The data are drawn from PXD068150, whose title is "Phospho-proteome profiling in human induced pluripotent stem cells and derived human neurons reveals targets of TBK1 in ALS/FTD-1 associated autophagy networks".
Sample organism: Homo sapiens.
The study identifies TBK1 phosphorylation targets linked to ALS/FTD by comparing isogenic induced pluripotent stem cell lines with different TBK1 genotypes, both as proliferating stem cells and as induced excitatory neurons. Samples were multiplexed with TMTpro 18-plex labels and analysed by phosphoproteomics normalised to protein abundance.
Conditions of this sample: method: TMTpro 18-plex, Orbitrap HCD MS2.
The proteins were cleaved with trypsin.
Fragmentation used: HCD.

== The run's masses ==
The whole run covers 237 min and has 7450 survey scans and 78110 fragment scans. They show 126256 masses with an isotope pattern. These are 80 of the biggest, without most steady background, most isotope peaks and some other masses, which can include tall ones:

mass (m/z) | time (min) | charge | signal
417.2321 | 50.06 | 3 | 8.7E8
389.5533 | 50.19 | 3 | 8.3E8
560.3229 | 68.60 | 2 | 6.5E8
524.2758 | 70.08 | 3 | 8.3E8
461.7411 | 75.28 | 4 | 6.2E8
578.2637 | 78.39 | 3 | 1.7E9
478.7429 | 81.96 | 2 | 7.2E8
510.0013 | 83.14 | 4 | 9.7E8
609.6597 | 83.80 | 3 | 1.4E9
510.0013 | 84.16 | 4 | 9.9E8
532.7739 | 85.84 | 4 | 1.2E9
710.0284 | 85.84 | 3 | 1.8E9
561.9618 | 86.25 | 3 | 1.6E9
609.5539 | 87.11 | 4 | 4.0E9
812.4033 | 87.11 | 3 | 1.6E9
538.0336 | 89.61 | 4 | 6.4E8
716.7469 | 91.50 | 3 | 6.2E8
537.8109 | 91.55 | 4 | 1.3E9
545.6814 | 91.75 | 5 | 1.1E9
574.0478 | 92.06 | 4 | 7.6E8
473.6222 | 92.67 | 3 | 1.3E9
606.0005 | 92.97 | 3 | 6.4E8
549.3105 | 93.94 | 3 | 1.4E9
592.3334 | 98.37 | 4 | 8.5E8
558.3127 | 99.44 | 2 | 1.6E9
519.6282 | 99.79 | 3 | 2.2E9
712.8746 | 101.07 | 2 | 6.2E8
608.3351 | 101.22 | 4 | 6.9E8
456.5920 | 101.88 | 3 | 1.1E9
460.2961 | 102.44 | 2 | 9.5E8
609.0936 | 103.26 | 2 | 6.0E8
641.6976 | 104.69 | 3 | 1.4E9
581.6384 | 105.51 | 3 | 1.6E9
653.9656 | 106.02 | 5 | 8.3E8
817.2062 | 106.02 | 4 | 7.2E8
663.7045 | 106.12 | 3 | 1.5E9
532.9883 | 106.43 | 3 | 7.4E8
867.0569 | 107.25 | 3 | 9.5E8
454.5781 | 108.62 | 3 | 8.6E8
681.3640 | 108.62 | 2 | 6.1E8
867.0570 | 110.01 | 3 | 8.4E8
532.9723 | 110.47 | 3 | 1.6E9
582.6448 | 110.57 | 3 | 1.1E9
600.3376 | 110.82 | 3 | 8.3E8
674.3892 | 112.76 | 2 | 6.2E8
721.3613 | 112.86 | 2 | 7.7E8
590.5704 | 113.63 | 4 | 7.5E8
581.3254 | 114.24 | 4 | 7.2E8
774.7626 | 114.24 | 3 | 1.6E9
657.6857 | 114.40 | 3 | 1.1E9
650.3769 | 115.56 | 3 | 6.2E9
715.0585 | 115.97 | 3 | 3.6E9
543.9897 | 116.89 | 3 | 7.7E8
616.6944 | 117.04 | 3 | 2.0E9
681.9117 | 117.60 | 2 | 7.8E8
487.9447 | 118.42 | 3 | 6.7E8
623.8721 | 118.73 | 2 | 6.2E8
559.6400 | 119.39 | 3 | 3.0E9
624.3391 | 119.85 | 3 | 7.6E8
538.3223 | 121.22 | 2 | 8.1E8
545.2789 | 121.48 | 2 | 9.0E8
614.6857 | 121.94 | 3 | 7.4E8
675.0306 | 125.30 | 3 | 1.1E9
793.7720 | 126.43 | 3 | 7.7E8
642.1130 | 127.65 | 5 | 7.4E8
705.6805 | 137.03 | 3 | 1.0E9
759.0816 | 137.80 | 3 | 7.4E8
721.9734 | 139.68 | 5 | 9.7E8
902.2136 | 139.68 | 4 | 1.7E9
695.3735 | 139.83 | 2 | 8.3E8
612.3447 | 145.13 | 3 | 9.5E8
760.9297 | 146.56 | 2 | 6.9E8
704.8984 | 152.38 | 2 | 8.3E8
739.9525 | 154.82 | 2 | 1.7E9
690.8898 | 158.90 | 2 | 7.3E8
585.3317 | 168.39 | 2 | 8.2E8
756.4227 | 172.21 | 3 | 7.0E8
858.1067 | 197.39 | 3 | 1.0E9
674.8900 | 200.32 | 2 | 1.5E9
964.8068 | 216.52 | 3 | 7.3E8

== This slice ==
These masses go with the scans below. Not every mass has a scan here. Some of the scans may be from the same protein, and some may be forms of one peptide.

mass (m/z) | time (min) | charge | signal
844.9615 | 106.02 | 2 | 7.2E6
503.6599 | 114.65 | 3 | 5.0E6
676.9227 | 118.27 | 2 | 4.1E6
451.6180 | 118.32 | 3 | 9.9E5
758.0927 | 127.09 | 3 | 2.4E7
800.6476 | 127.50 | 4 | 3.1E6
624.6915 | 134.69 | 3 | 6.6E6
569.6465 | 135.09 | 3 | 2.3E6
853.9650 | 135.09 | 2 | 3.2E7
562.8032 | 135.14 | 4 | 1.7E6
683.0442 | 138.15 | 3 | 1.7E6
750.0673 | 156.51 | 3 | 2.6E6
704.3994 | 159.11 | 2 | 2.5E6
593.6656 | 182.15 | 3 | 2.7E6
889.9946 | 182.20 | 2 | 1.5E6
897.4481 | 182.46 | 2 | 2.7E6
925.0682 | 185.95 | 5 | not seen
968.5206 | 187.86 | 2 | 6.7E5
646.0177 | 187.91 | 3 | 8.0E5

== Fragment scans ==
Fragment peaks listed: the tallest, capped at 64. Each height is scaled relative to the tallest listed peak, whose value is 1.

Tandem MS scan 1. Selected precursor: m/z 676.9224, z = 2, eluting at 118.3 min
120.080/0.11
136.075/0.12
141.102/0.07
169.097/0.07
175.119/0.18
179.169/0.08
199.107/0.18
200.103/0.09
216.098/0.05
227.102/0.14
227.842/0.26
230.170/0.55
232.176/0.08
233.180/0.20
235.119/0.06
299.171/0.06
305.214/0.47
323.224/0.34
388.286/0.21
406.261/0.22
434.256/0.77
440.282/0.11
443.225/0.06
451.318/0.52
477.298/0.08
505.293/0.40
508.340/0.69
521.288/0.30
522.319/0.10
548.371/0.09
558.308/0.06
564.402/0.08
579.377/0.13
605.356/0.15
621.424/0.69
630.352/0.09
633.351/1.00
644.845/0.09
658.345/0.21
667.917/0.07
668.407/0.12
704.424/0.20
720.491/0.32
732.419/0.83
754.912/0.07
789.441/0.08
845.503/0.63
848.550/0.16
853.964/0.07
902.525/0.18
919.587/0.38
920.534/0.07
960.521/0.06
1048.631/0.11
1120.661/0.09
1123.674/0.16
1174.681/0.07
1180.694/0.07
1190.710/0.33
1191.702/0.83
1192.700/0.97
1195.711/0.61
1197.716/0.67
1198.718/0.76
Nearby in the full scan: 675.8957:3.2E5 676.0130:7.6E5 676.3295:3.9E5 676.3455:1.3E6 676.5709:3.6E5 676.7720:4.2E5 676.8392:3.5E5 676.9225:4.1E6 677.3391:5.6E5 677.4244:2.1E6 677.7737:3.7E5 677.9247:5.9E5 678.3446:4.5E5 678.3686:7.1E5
Peptide: [TMTpro]-EAQVLGK[TMTpro] [0.99]
Peak assignments: 451.318 [y1 +K[TMTpro]], 508.340 [y2 +G], 621.424 [y3 +L], 720.491 [y4 +V], 848.550 [y5 +Q], 919.587 [y6 +A], 434.256 [b1 +[TMTpro]-E], 505.293 [b2 +A], 633.351 [b3 +Q], 732.419 [b4 +V], 845.503 [b5 +L], 902.525 [b6 +G], 406.261 [a1], 477.298 [a2], 605.356 [a3], 704.424 [a4], 667.917 [parent-H2O++], 668.407 [parent-NH3++], 200.103 [int. AQ], 299.171 [int. AQV], 305.214 [whole tag]

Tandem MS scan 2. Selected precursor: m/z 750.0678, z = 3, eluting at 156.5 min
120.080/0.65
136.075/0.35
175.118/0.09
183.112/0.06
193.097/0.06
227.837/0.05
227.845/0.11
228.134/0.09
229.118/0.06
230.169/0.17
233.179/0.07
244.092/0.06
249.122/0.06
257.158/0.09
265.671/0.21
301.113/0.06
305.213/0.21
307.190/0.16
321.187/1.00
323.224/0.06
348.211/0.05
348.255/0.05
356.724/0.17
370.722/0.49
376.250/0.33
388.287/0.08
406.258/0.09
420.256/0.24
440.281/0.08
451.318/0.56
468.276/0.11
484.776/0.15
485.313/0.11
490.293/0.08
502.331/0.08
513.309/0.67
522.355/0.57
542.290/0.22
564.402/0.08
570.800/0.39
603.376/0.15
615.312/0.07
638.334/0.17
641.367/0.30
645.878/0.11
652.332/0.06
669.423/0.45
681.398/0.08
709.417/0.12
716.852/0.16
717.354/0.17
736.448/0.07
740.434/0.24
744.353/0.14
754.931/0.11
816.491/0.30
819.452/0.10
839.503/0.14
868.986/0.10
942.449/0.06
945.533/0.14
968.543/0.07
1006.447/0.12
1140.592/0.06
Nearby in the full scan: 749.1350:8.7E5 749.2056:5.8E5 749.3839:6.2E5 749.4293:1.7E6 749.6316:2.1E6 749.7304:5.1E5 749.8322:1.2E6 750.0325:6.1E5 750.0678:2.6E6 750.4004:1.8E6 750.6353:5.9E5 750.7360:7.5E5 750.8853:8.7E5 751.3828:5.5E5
Peptide: [TMTpro]-AHQVVEDGYEFFAK[TMTpro] [0.99]
Peak assignments: 451.318 [y1 +K[TMTpro]], 522.355 [y2 +A], 669.423 [y3 +F], 816.491 [y4 +F], 945.533 [y5 +E], 376.250 [b1 +[TMTpro]-A], 513.309 [b2 +H], 257.158 [b2++], 641.367 [b3 +Q], 321.187 [b3++], 740.434 [b4 +V], 370.722 [b4++], 839.503 [b5 +V], 420.256 [b5++], 968.543 [b6 +E], 484.776 [b6++], 542.290 [b7++ +D], 1140.592 [b8 +G], 570.800 [b8++], 652.332 [b9++ +Y], 716.852 [b10++ +E], 348.255 [a1], 485.313 [a2], 228.134 [int. QV], 229.118 [int. VE], 120.080 [F immonium], 136.075 [Y immonium], 305.213 [whole tag], 717.354 [b10++ iso1]

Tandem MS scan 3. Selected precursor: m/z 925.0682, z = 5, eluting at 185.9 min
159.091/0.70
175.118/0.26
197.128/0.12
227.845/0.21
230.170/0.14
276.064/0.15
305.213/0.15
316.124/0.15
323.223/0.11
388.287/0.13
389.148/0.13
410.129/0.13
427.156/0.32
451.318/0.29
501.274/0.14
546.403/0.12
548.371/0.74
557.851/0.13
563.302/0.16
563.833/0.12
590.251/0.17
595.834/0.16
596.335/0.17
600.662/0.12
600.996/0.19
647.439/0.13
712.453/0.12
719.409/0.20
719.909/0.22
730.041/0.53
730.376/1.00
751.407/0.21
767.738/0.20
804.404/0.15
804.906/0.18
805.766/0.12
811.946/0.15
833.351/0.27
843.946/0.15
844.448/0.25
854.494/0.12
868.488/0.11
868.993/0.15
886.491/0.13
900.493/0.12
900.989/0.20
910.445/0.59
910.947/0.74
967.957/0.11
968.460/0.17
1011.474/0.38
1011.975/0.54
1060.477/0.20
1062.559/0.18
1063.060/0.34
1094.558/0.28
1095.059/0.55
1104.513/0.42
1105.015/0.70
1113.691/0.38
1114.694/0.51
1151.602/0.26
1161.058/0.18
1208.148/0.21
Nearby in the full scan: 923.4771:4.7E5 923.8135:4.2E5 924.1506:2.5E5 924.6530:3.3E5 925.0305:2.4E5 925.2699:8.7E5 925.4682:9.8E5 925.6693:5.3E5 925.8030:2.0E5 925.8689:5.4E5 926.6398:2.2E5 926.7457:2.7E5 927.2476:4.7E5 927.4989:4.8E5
Peptide: [TMTpro]-RIM[Oxidation]RPTDVPDQGLLC[Carbamidomethyl]DLLWSDPDK[TMTpro]DVQGWGENDR [0.90]
Peak assignments: 175.118 [y1 +R], 590.251 [y5], 833.351 [y7 +GW], 1060.477 [y9 +VQ], 804.404 [y11++ +K[TMTpro]D], 910.445 [y13++ +PD], 967.957 [y14++ +D], 1011.474 [y15++ +S], 1104.513 [y16++ +W], 1161.058 [y17++ +L], 595.834 [b7++], 751.407 [b10++ +VPD], 501.274 [b10+++], 843.946 [b12++ +QG], 900.493 [b13++ +L], 600.662 [b13+++], 1094.558 [b16++ +LC[Carbamidomethyl]D], 730.041 [b16+++], 767.738 [b17+++ +L], 546.403 [a2], 389.148 [int. LC[Carbamidomethyl]D], 159.091 [W immonium], 305.213 [whole tag], 596.335 [b7++ iso1], 600.996 [b13+++ iso1], 730.376 [b16+++ iso1], 804.906 [y11++ iso1], 844.448 [b12++ iso1], 900.989 [b13++ iso1], 910.947 [y13++ iso1], 968.460 [y14++ iso1], 1011.975 [y15++ iso1], 1095.059 [b16++ iso1], 1105.015 [y16++ iso1]

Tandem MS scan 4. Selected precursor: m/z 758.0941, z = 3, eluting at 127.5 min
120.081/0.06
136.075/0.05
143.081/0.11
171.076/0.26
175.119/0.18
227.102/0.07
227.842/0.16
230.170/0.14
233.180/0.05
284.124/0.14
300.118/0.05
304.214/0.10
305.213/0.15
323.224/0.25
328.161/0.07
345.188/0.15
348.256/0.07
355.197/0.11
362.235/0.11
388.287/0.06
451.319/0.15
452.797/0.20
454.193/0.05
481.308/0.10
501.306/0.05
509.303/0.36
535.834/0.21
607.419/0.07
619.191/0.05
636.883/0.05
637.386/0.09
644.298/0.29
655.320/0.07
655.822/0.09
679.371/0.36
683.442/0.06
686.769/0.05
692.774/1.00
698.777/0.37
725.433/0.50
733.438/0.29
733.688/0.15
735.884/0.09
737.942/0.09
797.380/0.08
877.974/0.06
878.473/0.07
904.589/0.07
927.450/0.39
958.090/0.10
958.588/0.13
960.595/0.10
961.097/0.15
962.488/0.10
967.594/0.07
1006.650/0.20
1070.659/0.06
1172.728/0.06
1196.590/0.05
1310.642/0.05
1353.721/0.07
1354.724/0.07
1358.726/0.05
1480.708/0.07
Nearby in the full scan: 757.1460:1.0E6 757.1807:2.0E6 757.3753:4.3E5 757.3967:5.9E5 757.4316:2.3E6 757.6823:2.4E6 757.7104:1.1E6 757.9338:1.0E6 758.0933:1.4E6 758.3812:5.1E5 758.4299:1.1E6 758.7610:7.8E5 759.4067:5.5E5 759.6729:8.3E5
Peptide: [TMTpro]-SK[TMTpro]LS[Phospho]PS[Phospho]PSLRK[TMTpro] [0.45]; else [TMTpro]-S[Phospho]K[TMTpro]LSPS[Phospho]PSLRK[TMTpro] [0.45]
Same sequence; the site is what is uncertain.
Peak assignments (top candidate): 451.319 [y1 +K[TMTpro]], 607.419 [y2 +R], 304.214 [y2++], 904.589 [y5 +PSL], 452.797 [y5++], 1070.659 [y7-H3PO4], 535.834 [y7-H3PO4++], 1006.650 [b4-H3PO4], 725.433 [parent-H3PO4+++], 305.213 [whole tag]

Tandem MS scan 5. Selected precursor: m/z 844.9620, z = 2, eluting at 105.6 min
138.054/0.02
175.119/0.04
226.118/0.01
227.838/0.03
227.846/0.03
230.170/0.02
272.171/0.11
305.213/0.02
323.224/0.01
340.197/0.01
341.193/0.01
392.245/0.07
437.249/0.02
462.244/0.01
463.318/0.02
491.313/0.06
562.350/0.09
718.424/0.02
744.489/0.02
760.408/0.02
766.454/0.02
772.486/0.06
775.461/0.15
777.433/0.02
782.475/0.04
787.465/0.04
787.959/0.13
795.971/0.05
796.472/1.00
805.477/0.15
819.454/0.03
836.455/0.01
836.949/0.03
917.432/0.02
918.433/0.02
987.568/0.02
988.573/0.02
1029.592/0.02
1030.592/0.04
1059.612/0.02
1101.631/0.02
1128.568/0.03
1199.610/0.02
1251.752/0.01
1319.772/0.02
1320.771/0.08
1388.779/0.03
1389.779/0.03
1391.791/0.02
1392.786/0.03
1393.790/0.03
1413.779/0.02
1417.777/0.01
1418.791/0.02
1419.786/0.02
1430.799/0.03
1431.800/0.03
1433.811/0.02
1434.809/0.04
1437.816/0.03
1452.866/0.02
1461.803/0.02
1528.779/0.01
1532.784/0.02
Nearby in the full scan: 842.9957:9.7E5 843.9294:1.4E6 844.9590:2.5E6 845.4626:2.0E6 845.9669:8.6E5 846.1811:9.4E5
Peptide: [TMTpro]-SVAPLPPQRS[Phospho]PR [0.99]
Peak assignments: 175.119 [y1 +R], 272.171 [y2 +P], 917.432 [y7], 392.245 [b1 +[TMTpro]-S], 491.313 [b2 +V], 562.350 [b3 +A], 772.486 [b5 +PL], 341.193 [y3-H3PO4], 819.454 [y7-H3PO4], 1029.592 [y9-H3PO4], 1319.772 [b10-H3PO4], 463.318 [a2], 744.489 [a5], 795.971 [parent-H3PO4++], 305.213 [whole tag]

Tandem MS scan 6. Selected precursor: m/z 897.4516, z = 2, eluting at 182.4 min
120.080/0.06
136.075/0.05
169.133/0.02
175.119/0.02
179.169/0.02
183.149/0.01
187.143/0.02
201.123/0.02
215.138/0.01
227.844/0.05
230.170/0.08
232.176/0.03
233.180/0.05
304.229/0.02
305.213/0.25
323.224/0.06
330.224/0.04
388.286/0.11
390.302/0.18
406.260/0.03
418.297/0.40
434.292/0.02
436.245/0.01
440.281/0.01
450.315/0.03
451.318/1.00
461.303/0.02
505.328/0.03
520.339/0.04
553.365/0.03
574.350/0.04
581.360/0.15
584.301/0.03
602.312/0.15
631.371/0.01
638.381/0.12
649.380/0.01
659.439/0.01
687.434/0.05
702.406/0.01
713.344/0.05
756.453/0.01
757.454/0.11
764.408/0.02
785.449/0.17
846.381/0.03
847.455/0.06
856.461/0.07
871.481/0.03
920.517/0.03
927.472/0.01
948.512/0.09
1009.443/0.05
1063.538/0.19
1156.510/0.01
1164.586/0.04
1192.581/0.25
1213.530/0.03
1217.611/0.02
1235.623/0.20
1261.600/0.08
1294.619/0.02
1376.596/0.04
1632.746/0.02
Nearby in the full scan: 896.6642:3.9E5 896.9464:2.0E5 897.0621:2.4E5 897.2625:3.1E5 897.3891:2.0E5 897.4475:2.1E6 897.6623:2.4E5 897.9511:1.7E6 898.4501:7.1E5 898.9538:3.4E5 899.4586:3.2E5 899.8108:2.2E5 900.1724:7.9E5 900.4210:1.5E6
Peptide: [TMTpro]-IYGFYDEC[Trioxidation]K[TMTpro] [0.90]
Peak assignments: 451.318 [y1 +K[TMTpro]], 602.312 [y2 +C[Trioxidation]], 846.381 [y4 +DE], 1009.443 [y5 +Y], 1156.510 [y6 +F], 1213.530 [y7 +G], 1376.596 [y8 +Y], 418.297 [b1 +[TMTpro]-I], 581.360 [b2 +Y], 638.381 [b3 +G], 785.449 [b4 +F], 948.512 [b5 +Y], 1063.538 [b6 +D], 1192.581 [b7 +E], 434.292 [y1-NH3], 584.301 [y2-H2O], 713.344 [y3-H2O], 390.302 [a1], 553.365 [a2], 757.454 [a4], 920.517 [a5], 1164.586 [a7], 120.080 [F immonium], 136.075 [Y immonium], 305.213 [whole tag]

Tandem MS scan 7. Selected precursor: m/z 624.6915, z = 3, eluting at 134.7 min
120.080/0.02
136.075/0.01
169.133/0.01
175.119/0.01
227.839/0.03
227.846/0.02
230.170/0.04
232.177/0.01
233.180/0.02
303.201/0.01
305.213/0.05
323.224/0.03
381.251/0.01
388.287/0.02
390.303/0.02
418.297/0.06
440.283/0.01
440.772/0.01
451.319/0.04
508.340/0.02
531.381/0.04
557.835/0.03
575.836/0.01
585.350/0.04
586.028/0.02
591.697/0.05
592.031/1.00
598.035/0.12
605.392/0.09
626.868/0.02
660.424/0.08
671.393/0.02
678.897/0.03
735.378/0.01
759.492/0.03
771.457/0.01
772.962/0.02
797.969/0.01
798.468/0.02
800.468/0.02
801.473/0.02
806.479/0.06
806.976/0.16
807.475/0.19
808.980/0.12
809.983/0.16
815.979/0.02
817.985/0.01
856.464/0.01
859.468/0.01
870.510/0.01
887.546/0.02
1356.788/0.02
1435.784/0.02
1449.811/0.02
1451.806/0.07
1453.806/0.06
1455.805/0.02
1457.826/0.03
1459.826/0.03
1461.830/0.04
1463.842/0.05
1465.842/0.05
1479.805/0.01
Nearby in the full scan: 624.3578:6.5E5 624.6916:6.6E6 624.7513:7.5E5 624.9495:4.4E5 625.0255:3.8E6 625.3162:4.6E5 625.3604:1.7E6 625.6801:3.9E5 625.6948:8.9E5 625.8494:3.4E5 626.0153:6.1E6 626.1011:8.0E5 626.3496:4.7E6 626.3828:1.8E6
Peptide: [TMTpro]-LLEVQGS[Phospho]RPGK[TMTpro] [0.99]
Peak assignments: 451.319 [y1 +K[TMTpro]], 508.340 [y2 +G], 605.392 [y3 +P], 303.201 [y3++], 381.251 [y4++ +R], 418.297 [b1 +[TMTpro]-L], 531.381 [b2 +L], 660.424 [b3 +E], 759.492 [b4 +V], 887.546 [b5 +Q], 557.835 [y8-H3PO4++], 1356.788 [y10-H3PO4], 678.897 [y10-H3PO4++], 585.350 [b8-H3PO4++], 390.303 [a1], 592.031 [parent-H3PO4+++], 305.213 [whole tag]

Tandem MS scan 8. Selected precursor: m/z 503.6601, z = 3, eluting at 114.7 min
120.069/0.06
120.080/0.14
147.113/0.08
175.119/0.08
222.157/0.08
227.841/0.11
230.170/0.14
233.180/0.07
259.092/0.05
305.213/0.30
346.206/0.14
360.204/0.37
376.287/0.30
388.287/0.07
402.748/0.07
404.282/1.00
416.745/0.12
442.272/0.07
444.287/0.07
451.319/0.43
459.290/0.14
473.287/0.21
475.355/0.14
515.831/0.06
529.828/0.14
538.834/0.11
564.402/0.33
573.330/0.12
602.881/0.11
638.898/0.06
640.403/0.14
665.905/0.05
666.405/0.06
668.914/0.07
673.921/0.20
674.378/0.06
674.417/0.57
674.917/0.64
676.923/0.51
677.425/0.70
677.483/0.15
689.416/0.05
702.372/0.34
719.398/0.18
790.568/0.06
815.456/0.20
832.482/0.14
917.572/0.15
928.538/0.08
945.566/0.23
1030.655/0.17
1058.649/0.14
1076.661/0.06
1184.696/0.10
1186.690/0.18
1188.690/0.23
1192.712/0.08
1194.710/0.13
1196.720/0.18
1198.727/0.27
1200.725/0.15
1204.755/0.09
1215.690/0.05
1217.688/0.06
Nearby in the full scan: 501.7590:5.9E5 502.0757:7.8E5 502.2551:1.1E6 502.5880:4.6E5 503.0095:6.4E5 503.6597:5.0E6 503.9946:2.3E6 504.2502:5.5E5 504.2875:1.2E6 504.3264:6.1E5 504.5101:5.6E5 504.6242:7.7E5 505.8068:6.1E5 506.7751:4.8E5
Peptide: [TMTpro]-REEIIIK[TMTpro] [0.98]
Peak assignments: 451.319 [y1 +K[TMTpro]], 564.402 [y2 +I], 677.483 [y3 +I], 790.568 [y4 +I], 719.398 [b3 +[TMTpro]-REE], 360.204 [b3++], 832.482 [b4 +I], 416.745 [b4++], 945.566 [b5 +I], 473.287 [b5++], 1058.649 [b6 +I], 529.828 [b6++], 515.831 [y6-H2O++], 573.330 [b2-NH3], 702.372 [b3-NH3], 815.456 [b4-NH3], 928.538 [b5-NH3], 917.572 [a5], 1030.655 [a6], 305.213 [whole tag]

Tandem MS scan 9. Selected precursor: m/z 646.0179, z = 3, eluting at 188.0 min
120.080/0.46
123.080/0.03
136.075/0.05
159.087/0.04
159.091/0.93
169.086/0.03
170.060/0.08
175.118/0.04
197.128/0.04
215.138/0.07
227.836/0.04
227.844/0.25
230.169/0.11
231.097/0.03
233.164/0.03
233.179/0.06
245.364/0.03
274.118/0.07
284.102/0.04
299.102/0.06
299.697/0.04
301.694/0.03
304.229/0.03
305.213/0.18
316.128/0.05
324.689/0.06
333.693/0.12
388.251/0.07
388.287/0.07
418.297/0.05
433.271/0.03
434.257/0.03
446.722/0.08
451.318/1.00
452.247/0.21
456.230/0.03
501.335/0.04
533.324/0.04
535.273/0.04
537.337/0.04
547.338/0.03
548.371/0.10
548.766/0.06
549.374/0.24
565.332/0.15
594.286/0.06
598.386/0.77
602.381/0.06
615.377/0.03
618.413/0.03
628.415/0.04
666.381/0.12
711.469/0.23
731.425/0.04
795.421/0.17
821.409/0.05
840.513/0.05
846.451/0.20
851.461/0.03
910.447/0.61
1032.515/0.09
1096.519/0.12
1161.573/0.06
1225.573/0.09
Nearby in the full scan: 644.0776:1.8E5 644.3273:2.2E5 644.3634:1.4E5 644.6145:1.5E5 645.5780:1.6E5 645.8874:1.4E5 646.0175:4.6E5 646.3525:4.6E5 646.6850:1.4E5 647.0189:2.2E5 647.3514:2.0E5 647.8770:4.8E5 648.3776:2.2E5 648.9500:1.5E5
Peptide: [TMTpro]-M[Oxidation]LTEDWELFK[TMTpro] [0.99]
Peak assignments: 451.318 [y1 +K[TMTpro]], 598.386 [y2 +F], 299.697 [y2++], 711.469 [y3 +L], 840.513 [y4 +E], 452.247 [b1 +[TMTpro]-M[Oxidation]], 565.332 [b2 +L], 666.381 [b3 +T], 795.421 [b4 +E], 910.447 [b5 +D], 1096.519 [b6 +W], 1225.573 [b7 +E], 501.335 [b2-CH4SO], 602.381 [b3-CH4SO], 731.425 [b4-CH4SO], 846.451 [b5-CH4SO], 1161.573 [b7-CH4SO], 537.337 [a2], 197.128 [int. LT-H2O], 215.138 [int. LT], 231.097 [int. TE], 316.128 [int. WE], 120.080 [F immonium], 159.091 [W immonium], 305.213 [whole tag]

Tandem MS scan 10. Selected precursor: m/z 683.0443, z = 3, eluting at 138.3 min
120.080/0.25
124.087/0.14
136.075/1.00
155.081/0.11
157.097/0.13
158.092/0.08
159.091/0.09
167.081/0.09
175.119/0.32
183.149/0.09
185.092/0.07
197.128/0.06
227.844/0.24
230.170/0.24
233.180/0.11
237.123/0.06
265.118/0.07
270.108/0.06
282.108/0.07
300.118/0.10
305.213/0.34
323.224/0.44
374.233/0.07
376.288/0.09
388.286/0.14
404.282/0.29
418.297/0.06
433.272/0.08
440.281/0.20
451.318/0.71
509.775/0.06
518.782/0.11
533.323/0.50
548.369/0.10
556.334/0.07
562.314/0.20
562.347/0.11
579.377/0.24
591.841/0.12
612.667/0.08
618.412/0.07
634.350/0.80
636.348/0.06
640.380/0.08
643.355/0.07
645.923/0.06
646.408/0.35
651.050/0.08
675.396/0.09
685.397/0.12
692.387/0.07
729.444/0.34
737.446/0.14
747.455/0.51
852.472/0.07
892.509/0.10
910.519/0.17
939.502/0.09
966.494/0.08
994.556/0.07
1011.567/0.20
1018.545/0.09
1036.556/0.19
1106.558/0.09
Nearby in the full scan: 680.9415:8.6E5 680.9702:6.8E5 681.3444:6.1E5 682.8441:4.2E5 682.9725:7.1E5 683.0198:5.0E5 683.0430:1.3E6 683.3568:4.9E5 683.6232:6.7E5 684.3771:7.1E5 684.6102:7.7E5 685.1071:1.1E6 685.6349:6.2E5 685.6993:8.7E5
Peptide: [TMTpro]-VEITYTPSDGTQK[TMTpro] [0.99]
Peak assignments: 451.318 [y1 +K[TMTpro]], 579.377 [y2 +Q], 737.446 [y4 +GT], 852.472 [y5 +D], 939.502 [y6 +S], 1036.556 [y7 +P], 518.782 [y7++], 404.282 [b1 +[TMTpro]-V], 533.323 [b2 +E], 646.408 [b3 +I], 747.455 [b4 +T], 910.519 [b5 +Y], 1011.567 [b6 +T], 562.347 [y2-NH3], 1018.545 [y7-H2O], 509.775 [y7-H2O++], 729.444 [b4-H2O], 892.509 [b5-H2O], 376.288 [a1], 618.412 [a3], 157.097 [int. PS-CO], 167.081 [int. PS-H2O], 185.092 [int. PS], 237.123 [int. TY-CO], 265.118 [int. TY], 282.108 [int. PSD-H2O], 300.118 [int. PSD], 136.075 [Y immonium], 305.213 [whole tag]

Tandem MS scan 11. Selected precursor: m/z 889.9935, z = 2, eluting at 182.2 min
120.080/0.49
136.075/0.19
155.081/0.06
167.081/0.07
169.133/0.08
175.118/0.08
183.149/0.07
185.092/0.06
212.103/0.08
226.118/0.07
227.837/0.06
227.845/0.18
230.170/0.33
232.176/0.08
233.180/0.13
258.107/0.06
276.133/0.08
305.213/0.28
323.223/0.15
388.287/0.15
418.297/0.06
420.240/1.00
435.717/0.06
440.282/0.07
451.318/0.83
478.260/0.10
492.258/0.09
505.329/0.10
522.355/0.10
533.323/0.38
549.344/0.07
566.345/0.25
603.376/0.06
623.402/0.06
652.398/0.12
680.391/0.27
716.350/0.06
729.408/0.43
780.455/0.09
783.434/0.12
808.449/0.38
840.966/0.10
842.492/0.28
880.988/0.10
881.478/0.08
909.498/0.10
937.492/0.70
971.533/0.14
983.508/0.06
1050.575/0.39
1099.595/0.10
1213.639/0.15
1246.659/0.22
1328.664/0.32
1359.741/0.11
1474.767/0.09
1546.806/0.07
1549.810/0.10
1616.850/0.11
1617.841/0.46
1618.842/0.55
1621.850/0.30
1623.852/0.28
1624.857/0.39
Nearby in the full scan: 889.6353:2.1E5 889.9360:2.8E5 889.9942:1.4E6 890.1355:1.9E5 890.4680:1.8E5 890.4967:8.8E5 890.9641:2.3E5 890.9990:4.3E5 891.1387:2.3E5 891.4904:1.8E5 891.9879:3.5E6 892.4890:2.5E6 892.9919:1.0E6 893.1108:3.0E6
Peptide: [TMTpro]-DIFQEIYDK[TMTpro] [0.99]
Peak assignments: 451.318 [y1 +K[TMTpro]], 566.345 [y2 +D], 729.408 [y3 +Y], 842.492 [y4 +I], 971.533 [y5 +E], 1099.595 [y6 +Q], 1246.659 [y7 +F], 1359.741 [y8 +I], 420.240 [b1 +[TMTpro]-D], 533.323 [b2 +I], 680.391 [b3 +F], 808.449 [b4 +Q], 937.492 [b5 +E], 1050.575 [b6 +I], 1213.639 [b7 +Y], 1328.664 [b8 +D], 505.329 [a2], 652.398 [a3], 780.455 [a4], 909.498 [a5], 880.988 [parent-H2O++], 881.478 [parent-NH3++], 258.107 [int. QE], 276.133 [int. FQ], 120.080 [F immonium], 136.075 [Y immonium], 305.213 [whole tag]

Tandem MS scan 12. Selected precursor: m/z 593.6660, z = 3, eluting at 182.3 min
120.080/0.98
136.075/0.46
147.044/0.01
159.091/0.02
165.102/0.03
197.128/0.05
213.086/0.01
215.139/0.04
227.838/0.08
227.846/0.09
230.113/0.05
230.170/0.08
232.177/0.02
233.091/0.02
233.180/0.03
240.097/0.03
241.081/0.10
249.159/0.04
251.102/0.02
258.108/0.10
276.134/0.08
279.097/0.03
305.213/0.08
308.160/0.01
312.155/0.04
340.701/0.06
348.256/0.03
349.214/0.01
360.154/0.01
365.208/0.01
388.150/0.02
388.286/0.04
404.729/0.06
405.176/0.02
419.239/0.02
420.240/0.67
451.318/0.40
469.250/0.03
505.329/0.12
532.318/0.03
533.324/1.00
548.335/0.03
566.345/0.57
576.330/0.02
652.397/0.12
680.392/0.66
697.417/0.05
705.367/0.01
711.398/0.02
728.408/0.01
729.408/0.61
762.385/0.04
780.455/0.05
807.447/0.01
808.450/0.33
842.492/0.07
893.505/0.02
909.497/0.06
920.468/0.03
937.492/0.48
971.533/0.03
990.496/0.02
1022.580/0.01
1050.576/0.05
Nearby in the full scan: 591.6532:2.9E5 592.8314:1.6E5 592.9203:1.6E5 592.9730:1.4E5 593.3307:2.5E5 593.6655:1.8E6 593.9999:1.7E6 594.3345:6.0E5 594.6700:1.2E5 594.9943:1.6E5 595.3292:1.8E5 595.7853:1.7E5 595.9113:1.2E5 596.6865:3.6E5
Same neutral mass as scan 11, at another charge and at about the same time. Recurring here: that scan's b4, b5, b6, y1, y2, y3, y4 and y5.
Peptide: [TMTpro]-DIFQEIYDK[TMTpro] [0.99]
Peak assignments: 451.318 [y1 +K[TMTpro]], 566.345 [y2 +D], 729.408 [y3 +Y], 365.208 [y3++], 842.492 [y4 +I], 971.533 [y5 +E], 420.240 [b1 +[TMTpro]-D], 533.324 [b2 +I], 680.392 [b3 +F], 808.450 [b4 +Q], 937.492 [b5 +E], 1050.576 [b6 +I], 548.335 [y2-H2O], 711.398 [y3-H2O], 920.468 [b5-NH3], 505.329 [a2], 652.397 [a3], 780.455 [a4], 909.497 [a5], 1022.580 [a6], 230.113 [int. QE-CO], 240.097 [int. QE-H2O], 251.102 [int. YD-CO], 258.108 [int. QE], 276.134 [int. FQ], 279.097 [int. YD], 405.176 [int. FQE], 120.080 [F immonium], 136.075 [Y immonium], 305.213 [whole tag]

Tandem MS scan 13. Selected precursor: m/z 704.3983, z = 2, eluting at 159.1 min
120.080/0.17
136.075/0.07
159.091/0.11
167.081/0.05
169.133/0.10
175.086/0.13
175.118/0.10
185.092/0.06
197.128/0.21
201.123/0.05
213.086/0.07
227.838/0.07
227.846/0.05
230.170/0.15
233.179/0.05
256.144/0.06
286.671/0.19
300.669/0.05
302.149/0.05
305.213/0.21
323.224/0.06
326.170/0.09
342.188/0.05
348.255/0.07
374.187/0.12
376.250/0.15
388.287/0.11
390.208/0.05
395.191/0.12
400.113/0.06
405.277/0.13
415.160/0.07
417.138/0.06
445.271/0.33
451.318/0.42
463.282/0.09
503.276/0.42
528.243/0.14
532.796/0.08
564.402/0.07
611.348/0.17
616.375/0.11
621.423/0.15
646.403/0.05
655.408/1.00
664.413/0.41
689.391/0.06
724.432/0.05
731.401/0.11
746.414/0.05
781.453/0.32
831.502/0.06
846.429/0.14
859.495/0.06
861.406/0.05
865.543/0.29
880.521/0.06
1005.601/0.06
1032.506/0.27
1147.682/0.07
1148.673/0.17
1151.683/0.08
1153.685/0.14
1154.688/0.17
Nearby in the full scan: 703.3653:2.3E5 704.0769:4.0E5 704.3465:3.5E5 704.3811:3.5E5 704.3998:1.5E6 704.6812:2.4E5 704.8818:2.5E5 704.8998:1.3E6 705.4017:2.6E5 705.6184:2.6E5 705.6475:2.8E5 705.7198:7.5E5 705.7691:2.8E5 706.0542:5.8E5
Peptide: [TMTpro]-AS[Phospho]PFGIK[TMTpro] [0.85]
Peak assignments: 451.318 [y1 +K[TMTpro]], 564.402 [y2 +I], 621.423 [y3 +G], 865.543 [y5 +PF], 376.250 [b1 +[TMTpro]-A], 445.271 [b2-H3PO4], 689.391 [b4-H3PO4], 746.414 [b5-H3PO4], 859.495 [b6-H3PO4], 348.255 [a1], 655.408 [parent-H3PO4++], 302.149 [int. PFG], 120.080 [F immonium], 305.213 [whole tag]

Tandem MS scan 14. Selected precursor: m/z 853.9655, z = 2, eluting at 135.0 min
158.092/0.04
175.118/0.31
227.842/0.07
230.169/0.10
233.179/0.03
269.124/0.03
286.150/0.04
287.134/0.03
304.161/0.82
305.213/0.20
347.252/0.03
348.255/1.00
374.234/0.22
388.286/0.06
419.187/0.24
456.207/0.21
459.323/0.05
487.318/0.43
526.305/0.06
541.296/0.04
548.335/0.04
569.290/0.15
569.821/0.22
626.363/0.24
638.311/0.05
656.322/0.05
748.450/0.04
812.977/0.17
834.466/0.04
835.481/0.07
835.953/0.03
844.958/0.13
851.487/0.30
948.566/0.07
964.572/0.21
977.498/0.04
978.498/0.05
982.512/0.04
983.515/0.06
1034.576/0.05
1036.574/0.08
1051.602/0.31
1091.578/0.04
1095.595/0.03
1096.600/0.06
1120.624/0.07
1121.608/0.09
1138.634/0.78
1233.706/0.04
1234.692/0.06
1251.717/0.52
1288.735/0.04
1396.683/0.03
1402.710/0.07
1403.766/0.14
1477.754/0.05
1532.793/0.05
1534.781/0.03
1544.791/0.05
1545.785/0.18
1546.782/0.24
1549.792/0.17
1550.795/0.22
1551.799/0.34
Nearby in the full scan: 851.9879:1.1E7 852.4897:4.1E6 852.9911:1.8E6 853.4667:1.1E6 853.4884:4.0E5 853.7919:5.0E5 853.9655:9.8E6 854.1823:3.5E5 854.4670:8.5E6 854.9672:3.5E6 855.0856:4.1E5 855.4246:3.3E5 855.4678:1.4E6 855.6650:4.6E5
Peptide: [TMTpro]-C[Trioxidation]LSSLK[TMTpro]DER [0.90]
Peak assignments: 175.118 [y1 +R], 304.161 [y2 +E], 419.187 [y3 +D], 851.487 [y4 +K[TMTpro]], 964.572 [y5 +L], 1051.602 [y6 +S], 526.305 [y6++], 1138.634 [y7 +S], 569.821 [y7++], 1251.717 [y8 +L], 626.363 [y8++], 456.207 [b1 +[TMTpro]-C[Trioxidation]], 569.290 [b2 +L], 656.322 [b3 +S], 1288.735 [b6 +SLK[TMTpro]], 1403.766 [b7 +D], 1532.793 [b8 +E], 158.092 [y1-NH3], 286.150 [y2-H2O], 287.134 [y2-NH3], 834.466 [y4-NH3], 1034.576 [y6-NH3], 1120.624 [y7-H2O], 1121.608 [y7-NH3], 1233.706 [y8-H2O], 1234.692 [y8-NH3], 638.311 [b3-H2O], 541.296 [a2], 844.958 [parent-H2O++], 548.335 [int. K[TMTpro]D], 748.450 [int. SLK[TMTpro]D], 305.213 [whole tag]

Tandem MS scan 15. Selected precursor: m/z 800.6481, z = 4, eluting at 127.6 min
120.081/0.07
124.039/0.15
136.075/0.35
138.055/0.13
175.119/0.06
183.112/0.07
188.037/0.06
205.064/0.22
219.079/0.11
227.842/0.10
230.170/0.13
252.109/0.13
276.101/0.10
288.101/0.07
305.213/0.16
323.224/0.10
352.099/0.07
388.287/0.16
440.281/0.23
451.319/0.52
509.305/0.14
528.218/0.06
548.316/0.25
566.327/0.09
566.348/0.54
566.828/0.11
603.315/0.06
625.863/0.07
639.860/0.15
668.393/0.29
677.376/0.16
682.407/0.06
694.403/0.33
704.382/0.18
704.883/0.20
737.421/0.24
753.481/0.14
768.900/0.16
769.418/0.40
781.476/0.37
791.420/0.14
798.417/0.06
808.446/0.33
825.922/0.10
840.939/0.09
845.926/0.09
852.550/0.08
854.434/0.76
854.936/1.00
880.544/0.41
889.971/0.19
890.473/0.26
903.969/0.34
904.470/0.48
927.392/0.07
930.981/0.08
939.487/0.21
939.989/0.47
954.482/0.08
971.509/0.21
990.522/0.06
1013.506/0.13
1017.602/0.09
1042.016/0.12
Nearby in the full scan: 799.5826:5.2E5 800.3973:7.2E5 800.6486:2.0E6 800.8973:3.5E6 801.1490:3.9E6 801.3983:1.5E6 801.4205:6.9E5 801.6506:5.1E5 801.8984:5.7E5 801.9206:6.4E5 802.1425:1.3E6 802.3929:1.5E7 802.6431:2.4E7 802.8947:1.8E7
Peptide: [TMTpro]-VTYLVHNFEEGGGVAM[Oxidation]GM[Oxidation]YNQDK[TMTpro] [0.99]
Peak assignments: 451.319 [y1 +K[TMTpro]], 566.348 [y2 +D], 694.403 [y3 +Q], 808.446 [y4 +N], 971.509 [y5 +Y], 668.393 [b3 +[TMTpro]-VTY], 781.476 [b4 +L], 880.544 [b5 +V], 1017.602 [b6 +H], 509.305 [b6++], 566.327 [b7++ +N], 639.860 [b8++ +F], 704.382 [b9++ +E], 768.900 [b10++ +E], 825.922 [b12++ +GG], 854.434 [b13++ +G], 903.969 [b14++ +V], 939.487 [b15++ +A], 677.376 [y3-NH3], 791.420 [y4-NH3], 954.482 [y5-NH3], 845.926 [b13-NH3++], 930.981 [b15-NH3++], 753.481 [a4], 852.550 [a5], 205.064 [int. M[Oxidation]G], 219.079 [int. AM[Oxidation]], 252.109 [int. HN], 276.101 [int. AM[Oxidation]G], 352.099 [int. M[Oxidation]GM[Oxidation]], 528.218 [int. HNFE], 120.081 [F immonium], 136.075 [Y immonium], 305.213 [whole tag], 566.828 [b7++ iso1], 704.883 [b9++ iso1], 854.936 [b13++ iso1], 904.470 [b14++ iso1]

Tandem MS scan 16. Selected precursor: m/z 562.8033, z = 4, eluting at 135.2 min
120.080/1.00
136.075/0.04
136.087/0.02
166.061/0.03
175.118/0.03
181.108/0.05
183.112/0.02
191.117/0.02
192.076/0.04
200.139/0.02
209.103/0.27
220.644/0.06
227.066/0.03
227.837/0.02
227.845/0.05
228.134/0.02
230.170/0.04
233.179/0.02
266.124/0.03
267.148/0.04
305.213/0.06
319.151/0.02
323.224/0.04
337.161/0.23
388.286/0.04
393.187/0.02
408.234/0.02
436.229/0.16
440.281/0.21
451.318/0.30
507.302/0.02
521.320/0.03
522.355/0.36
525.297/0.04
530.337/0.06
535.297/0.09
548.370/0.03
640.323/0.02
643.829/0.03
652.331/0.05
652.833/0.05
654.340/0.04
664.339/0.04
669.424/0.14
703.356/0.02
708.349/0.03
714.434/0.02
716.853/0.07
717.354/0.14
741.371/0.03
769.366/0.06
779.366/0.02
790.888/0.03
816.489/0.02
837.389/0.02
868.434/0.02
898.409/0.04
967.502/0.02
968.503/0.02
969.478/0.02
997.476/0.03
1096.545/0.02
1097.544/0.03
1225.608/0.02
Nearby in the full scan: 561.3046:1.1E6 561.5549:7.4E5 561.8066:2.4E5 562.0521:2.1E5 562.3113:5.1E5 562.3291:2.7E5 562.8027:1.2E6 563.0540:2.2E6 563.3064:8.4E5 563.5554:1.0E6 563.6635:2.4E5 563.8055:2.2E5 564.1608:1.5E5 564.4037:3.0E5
Same neutral mass as scan 2, in a different charge state, but 21 min earlier. Recurring here: scan 2's b9++, b10++, y1, y2, y3 and y4.
Peptide: [TMTpro]-AHQVVEDGYEFFAK[TMTpro] [0.90]
Peak assignments: 451.318 [y1 +K[TMTpro]], 522.355 [y2 +A], 669.424 [y3 +F], 816.489 [y4 +F], 652.331 [b9++], 716.853 [b10++ +E], 200.139 [int. QV-CO], 228.134 [int. QV], 266.124 [int. HQ], 120.080 [F immonium], 136.075 [Y immonium], 305.213 [whole tag], 652.833 [b9++ iso1]

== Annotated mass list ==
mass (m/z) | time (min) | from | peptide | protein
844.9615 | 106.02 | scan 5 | [TMTpro]-SVAPLPPQRS[Phospho]PR | RTKN
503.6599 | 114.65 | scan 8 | [TMTpro]-REEIIIK[TMTpro] | ZC3H13
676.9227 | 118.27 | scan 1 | [TMTpro]-EAQVLGK[TMTpro] | RTKN
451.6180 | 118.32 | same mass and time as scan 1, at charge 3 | [TMTpro]-EAQVLGK[TMTpro] | RTKN
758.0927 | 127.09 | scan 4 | [TMTpro]-SK[TMTpro]LS[Phospho]PS[Phospho]PSLRK[TMTpro] (site uncertain) | ZC3H13
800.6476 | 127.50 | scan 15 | [TMTpro]-VTYLVHNFEEGGGVAM[Oxidation]GM[Oxidation]YNQDK[TMTpro] | IDH1
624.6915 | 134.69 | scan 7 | [TMTpro]-LLEVQGS[Phospho]RPGK[TMTpro] | PPP1CA
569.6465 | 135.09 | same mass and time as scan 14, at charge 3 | [TMTpro]-C[Trioxidation]LSSLK[TMTpro]DER | PGD
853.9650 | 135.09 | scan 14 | [TMTpro]-C[Trioxidation]LSSLK[TMTpro]DER | PGD
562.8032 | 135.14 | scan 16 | [TMTpro]-AHQVVEDGYEFFAK[TMTpro] | PPP1CA (or a close relative)
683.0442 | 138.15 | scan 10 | [TMTpro]-VEITYTPSDGTQK[TMTpro] | IDH1
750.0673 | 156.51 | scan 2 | [TMTpro]-AHQVVEDGYEFFAK[TMTpro] | PPP1CA (or a close relative)
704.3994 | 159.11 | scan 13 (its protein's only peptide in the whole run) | [TMTpro]-AS[Phospho]PFGIK[TMTpro] | CRACD (rests on one peptide)
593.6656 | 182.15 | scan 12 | [TMTpro]-DIFQEIYDK[TMTpro] | IDH1
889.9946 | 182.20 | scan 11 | [TMTpro]-DIFQEIYDK[TMTpro] | IDH1
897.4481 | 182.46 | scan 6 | [TMTpro]-IYGFYDEC[Trioxidation]K[TMTpro] | PPP1CA (or a close relative)
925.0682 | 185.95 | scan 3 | [TMTpro]-RIM[Oxidation]RPTDVPDQGLLC[Carbamidomethyl]DLLWSDPDK[TMTpro]DVQGWGENDR | PPP1CA
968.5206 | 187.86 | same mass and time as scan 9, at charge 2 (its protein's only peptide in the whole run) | [TMTpro]-M[Oxidation]LTEDWELFK[TMTpro] | FAM193A (rests on one peptide)
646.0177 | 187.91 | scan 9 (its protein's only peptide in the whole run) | [TMTpro]-M[Oxidation]LTEDWELFK[TMTpro] | FAM193A (rests on one peptide)

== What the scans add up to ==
- Scans 1 and 5: 2 peptides of Rhotekin (RTKN, Q9BST9). These scans cover residues 94-100 and 534-545 of its 563 residues.
- Scans 2, 3, 6, 7 and 16: 4 peptides of Serine/threonine-protein phosphatase PP1-alpha catalytic subunit (PPP1CA, P62136). These scans cover residues 16-26, 133-141, 188-221 and 247-260 of its 330 residues. 2 of the peptides could also come from a close relative.
- Scans 4 and 8: 2 peptides of Zinc finger CCCH domain-containing protein 13 (ZC3H13, Q5T200). These scans cover residues 188-194 and 204-214 of its 1668 residues.
- Scans 10, 11, 12 and 15: 3 peptides of Isocitrate dehydrogenase [NADP] cytoplasmic (IDH1, O75874). These scans cover residues 152-187 and 225-233 of its 414 residues.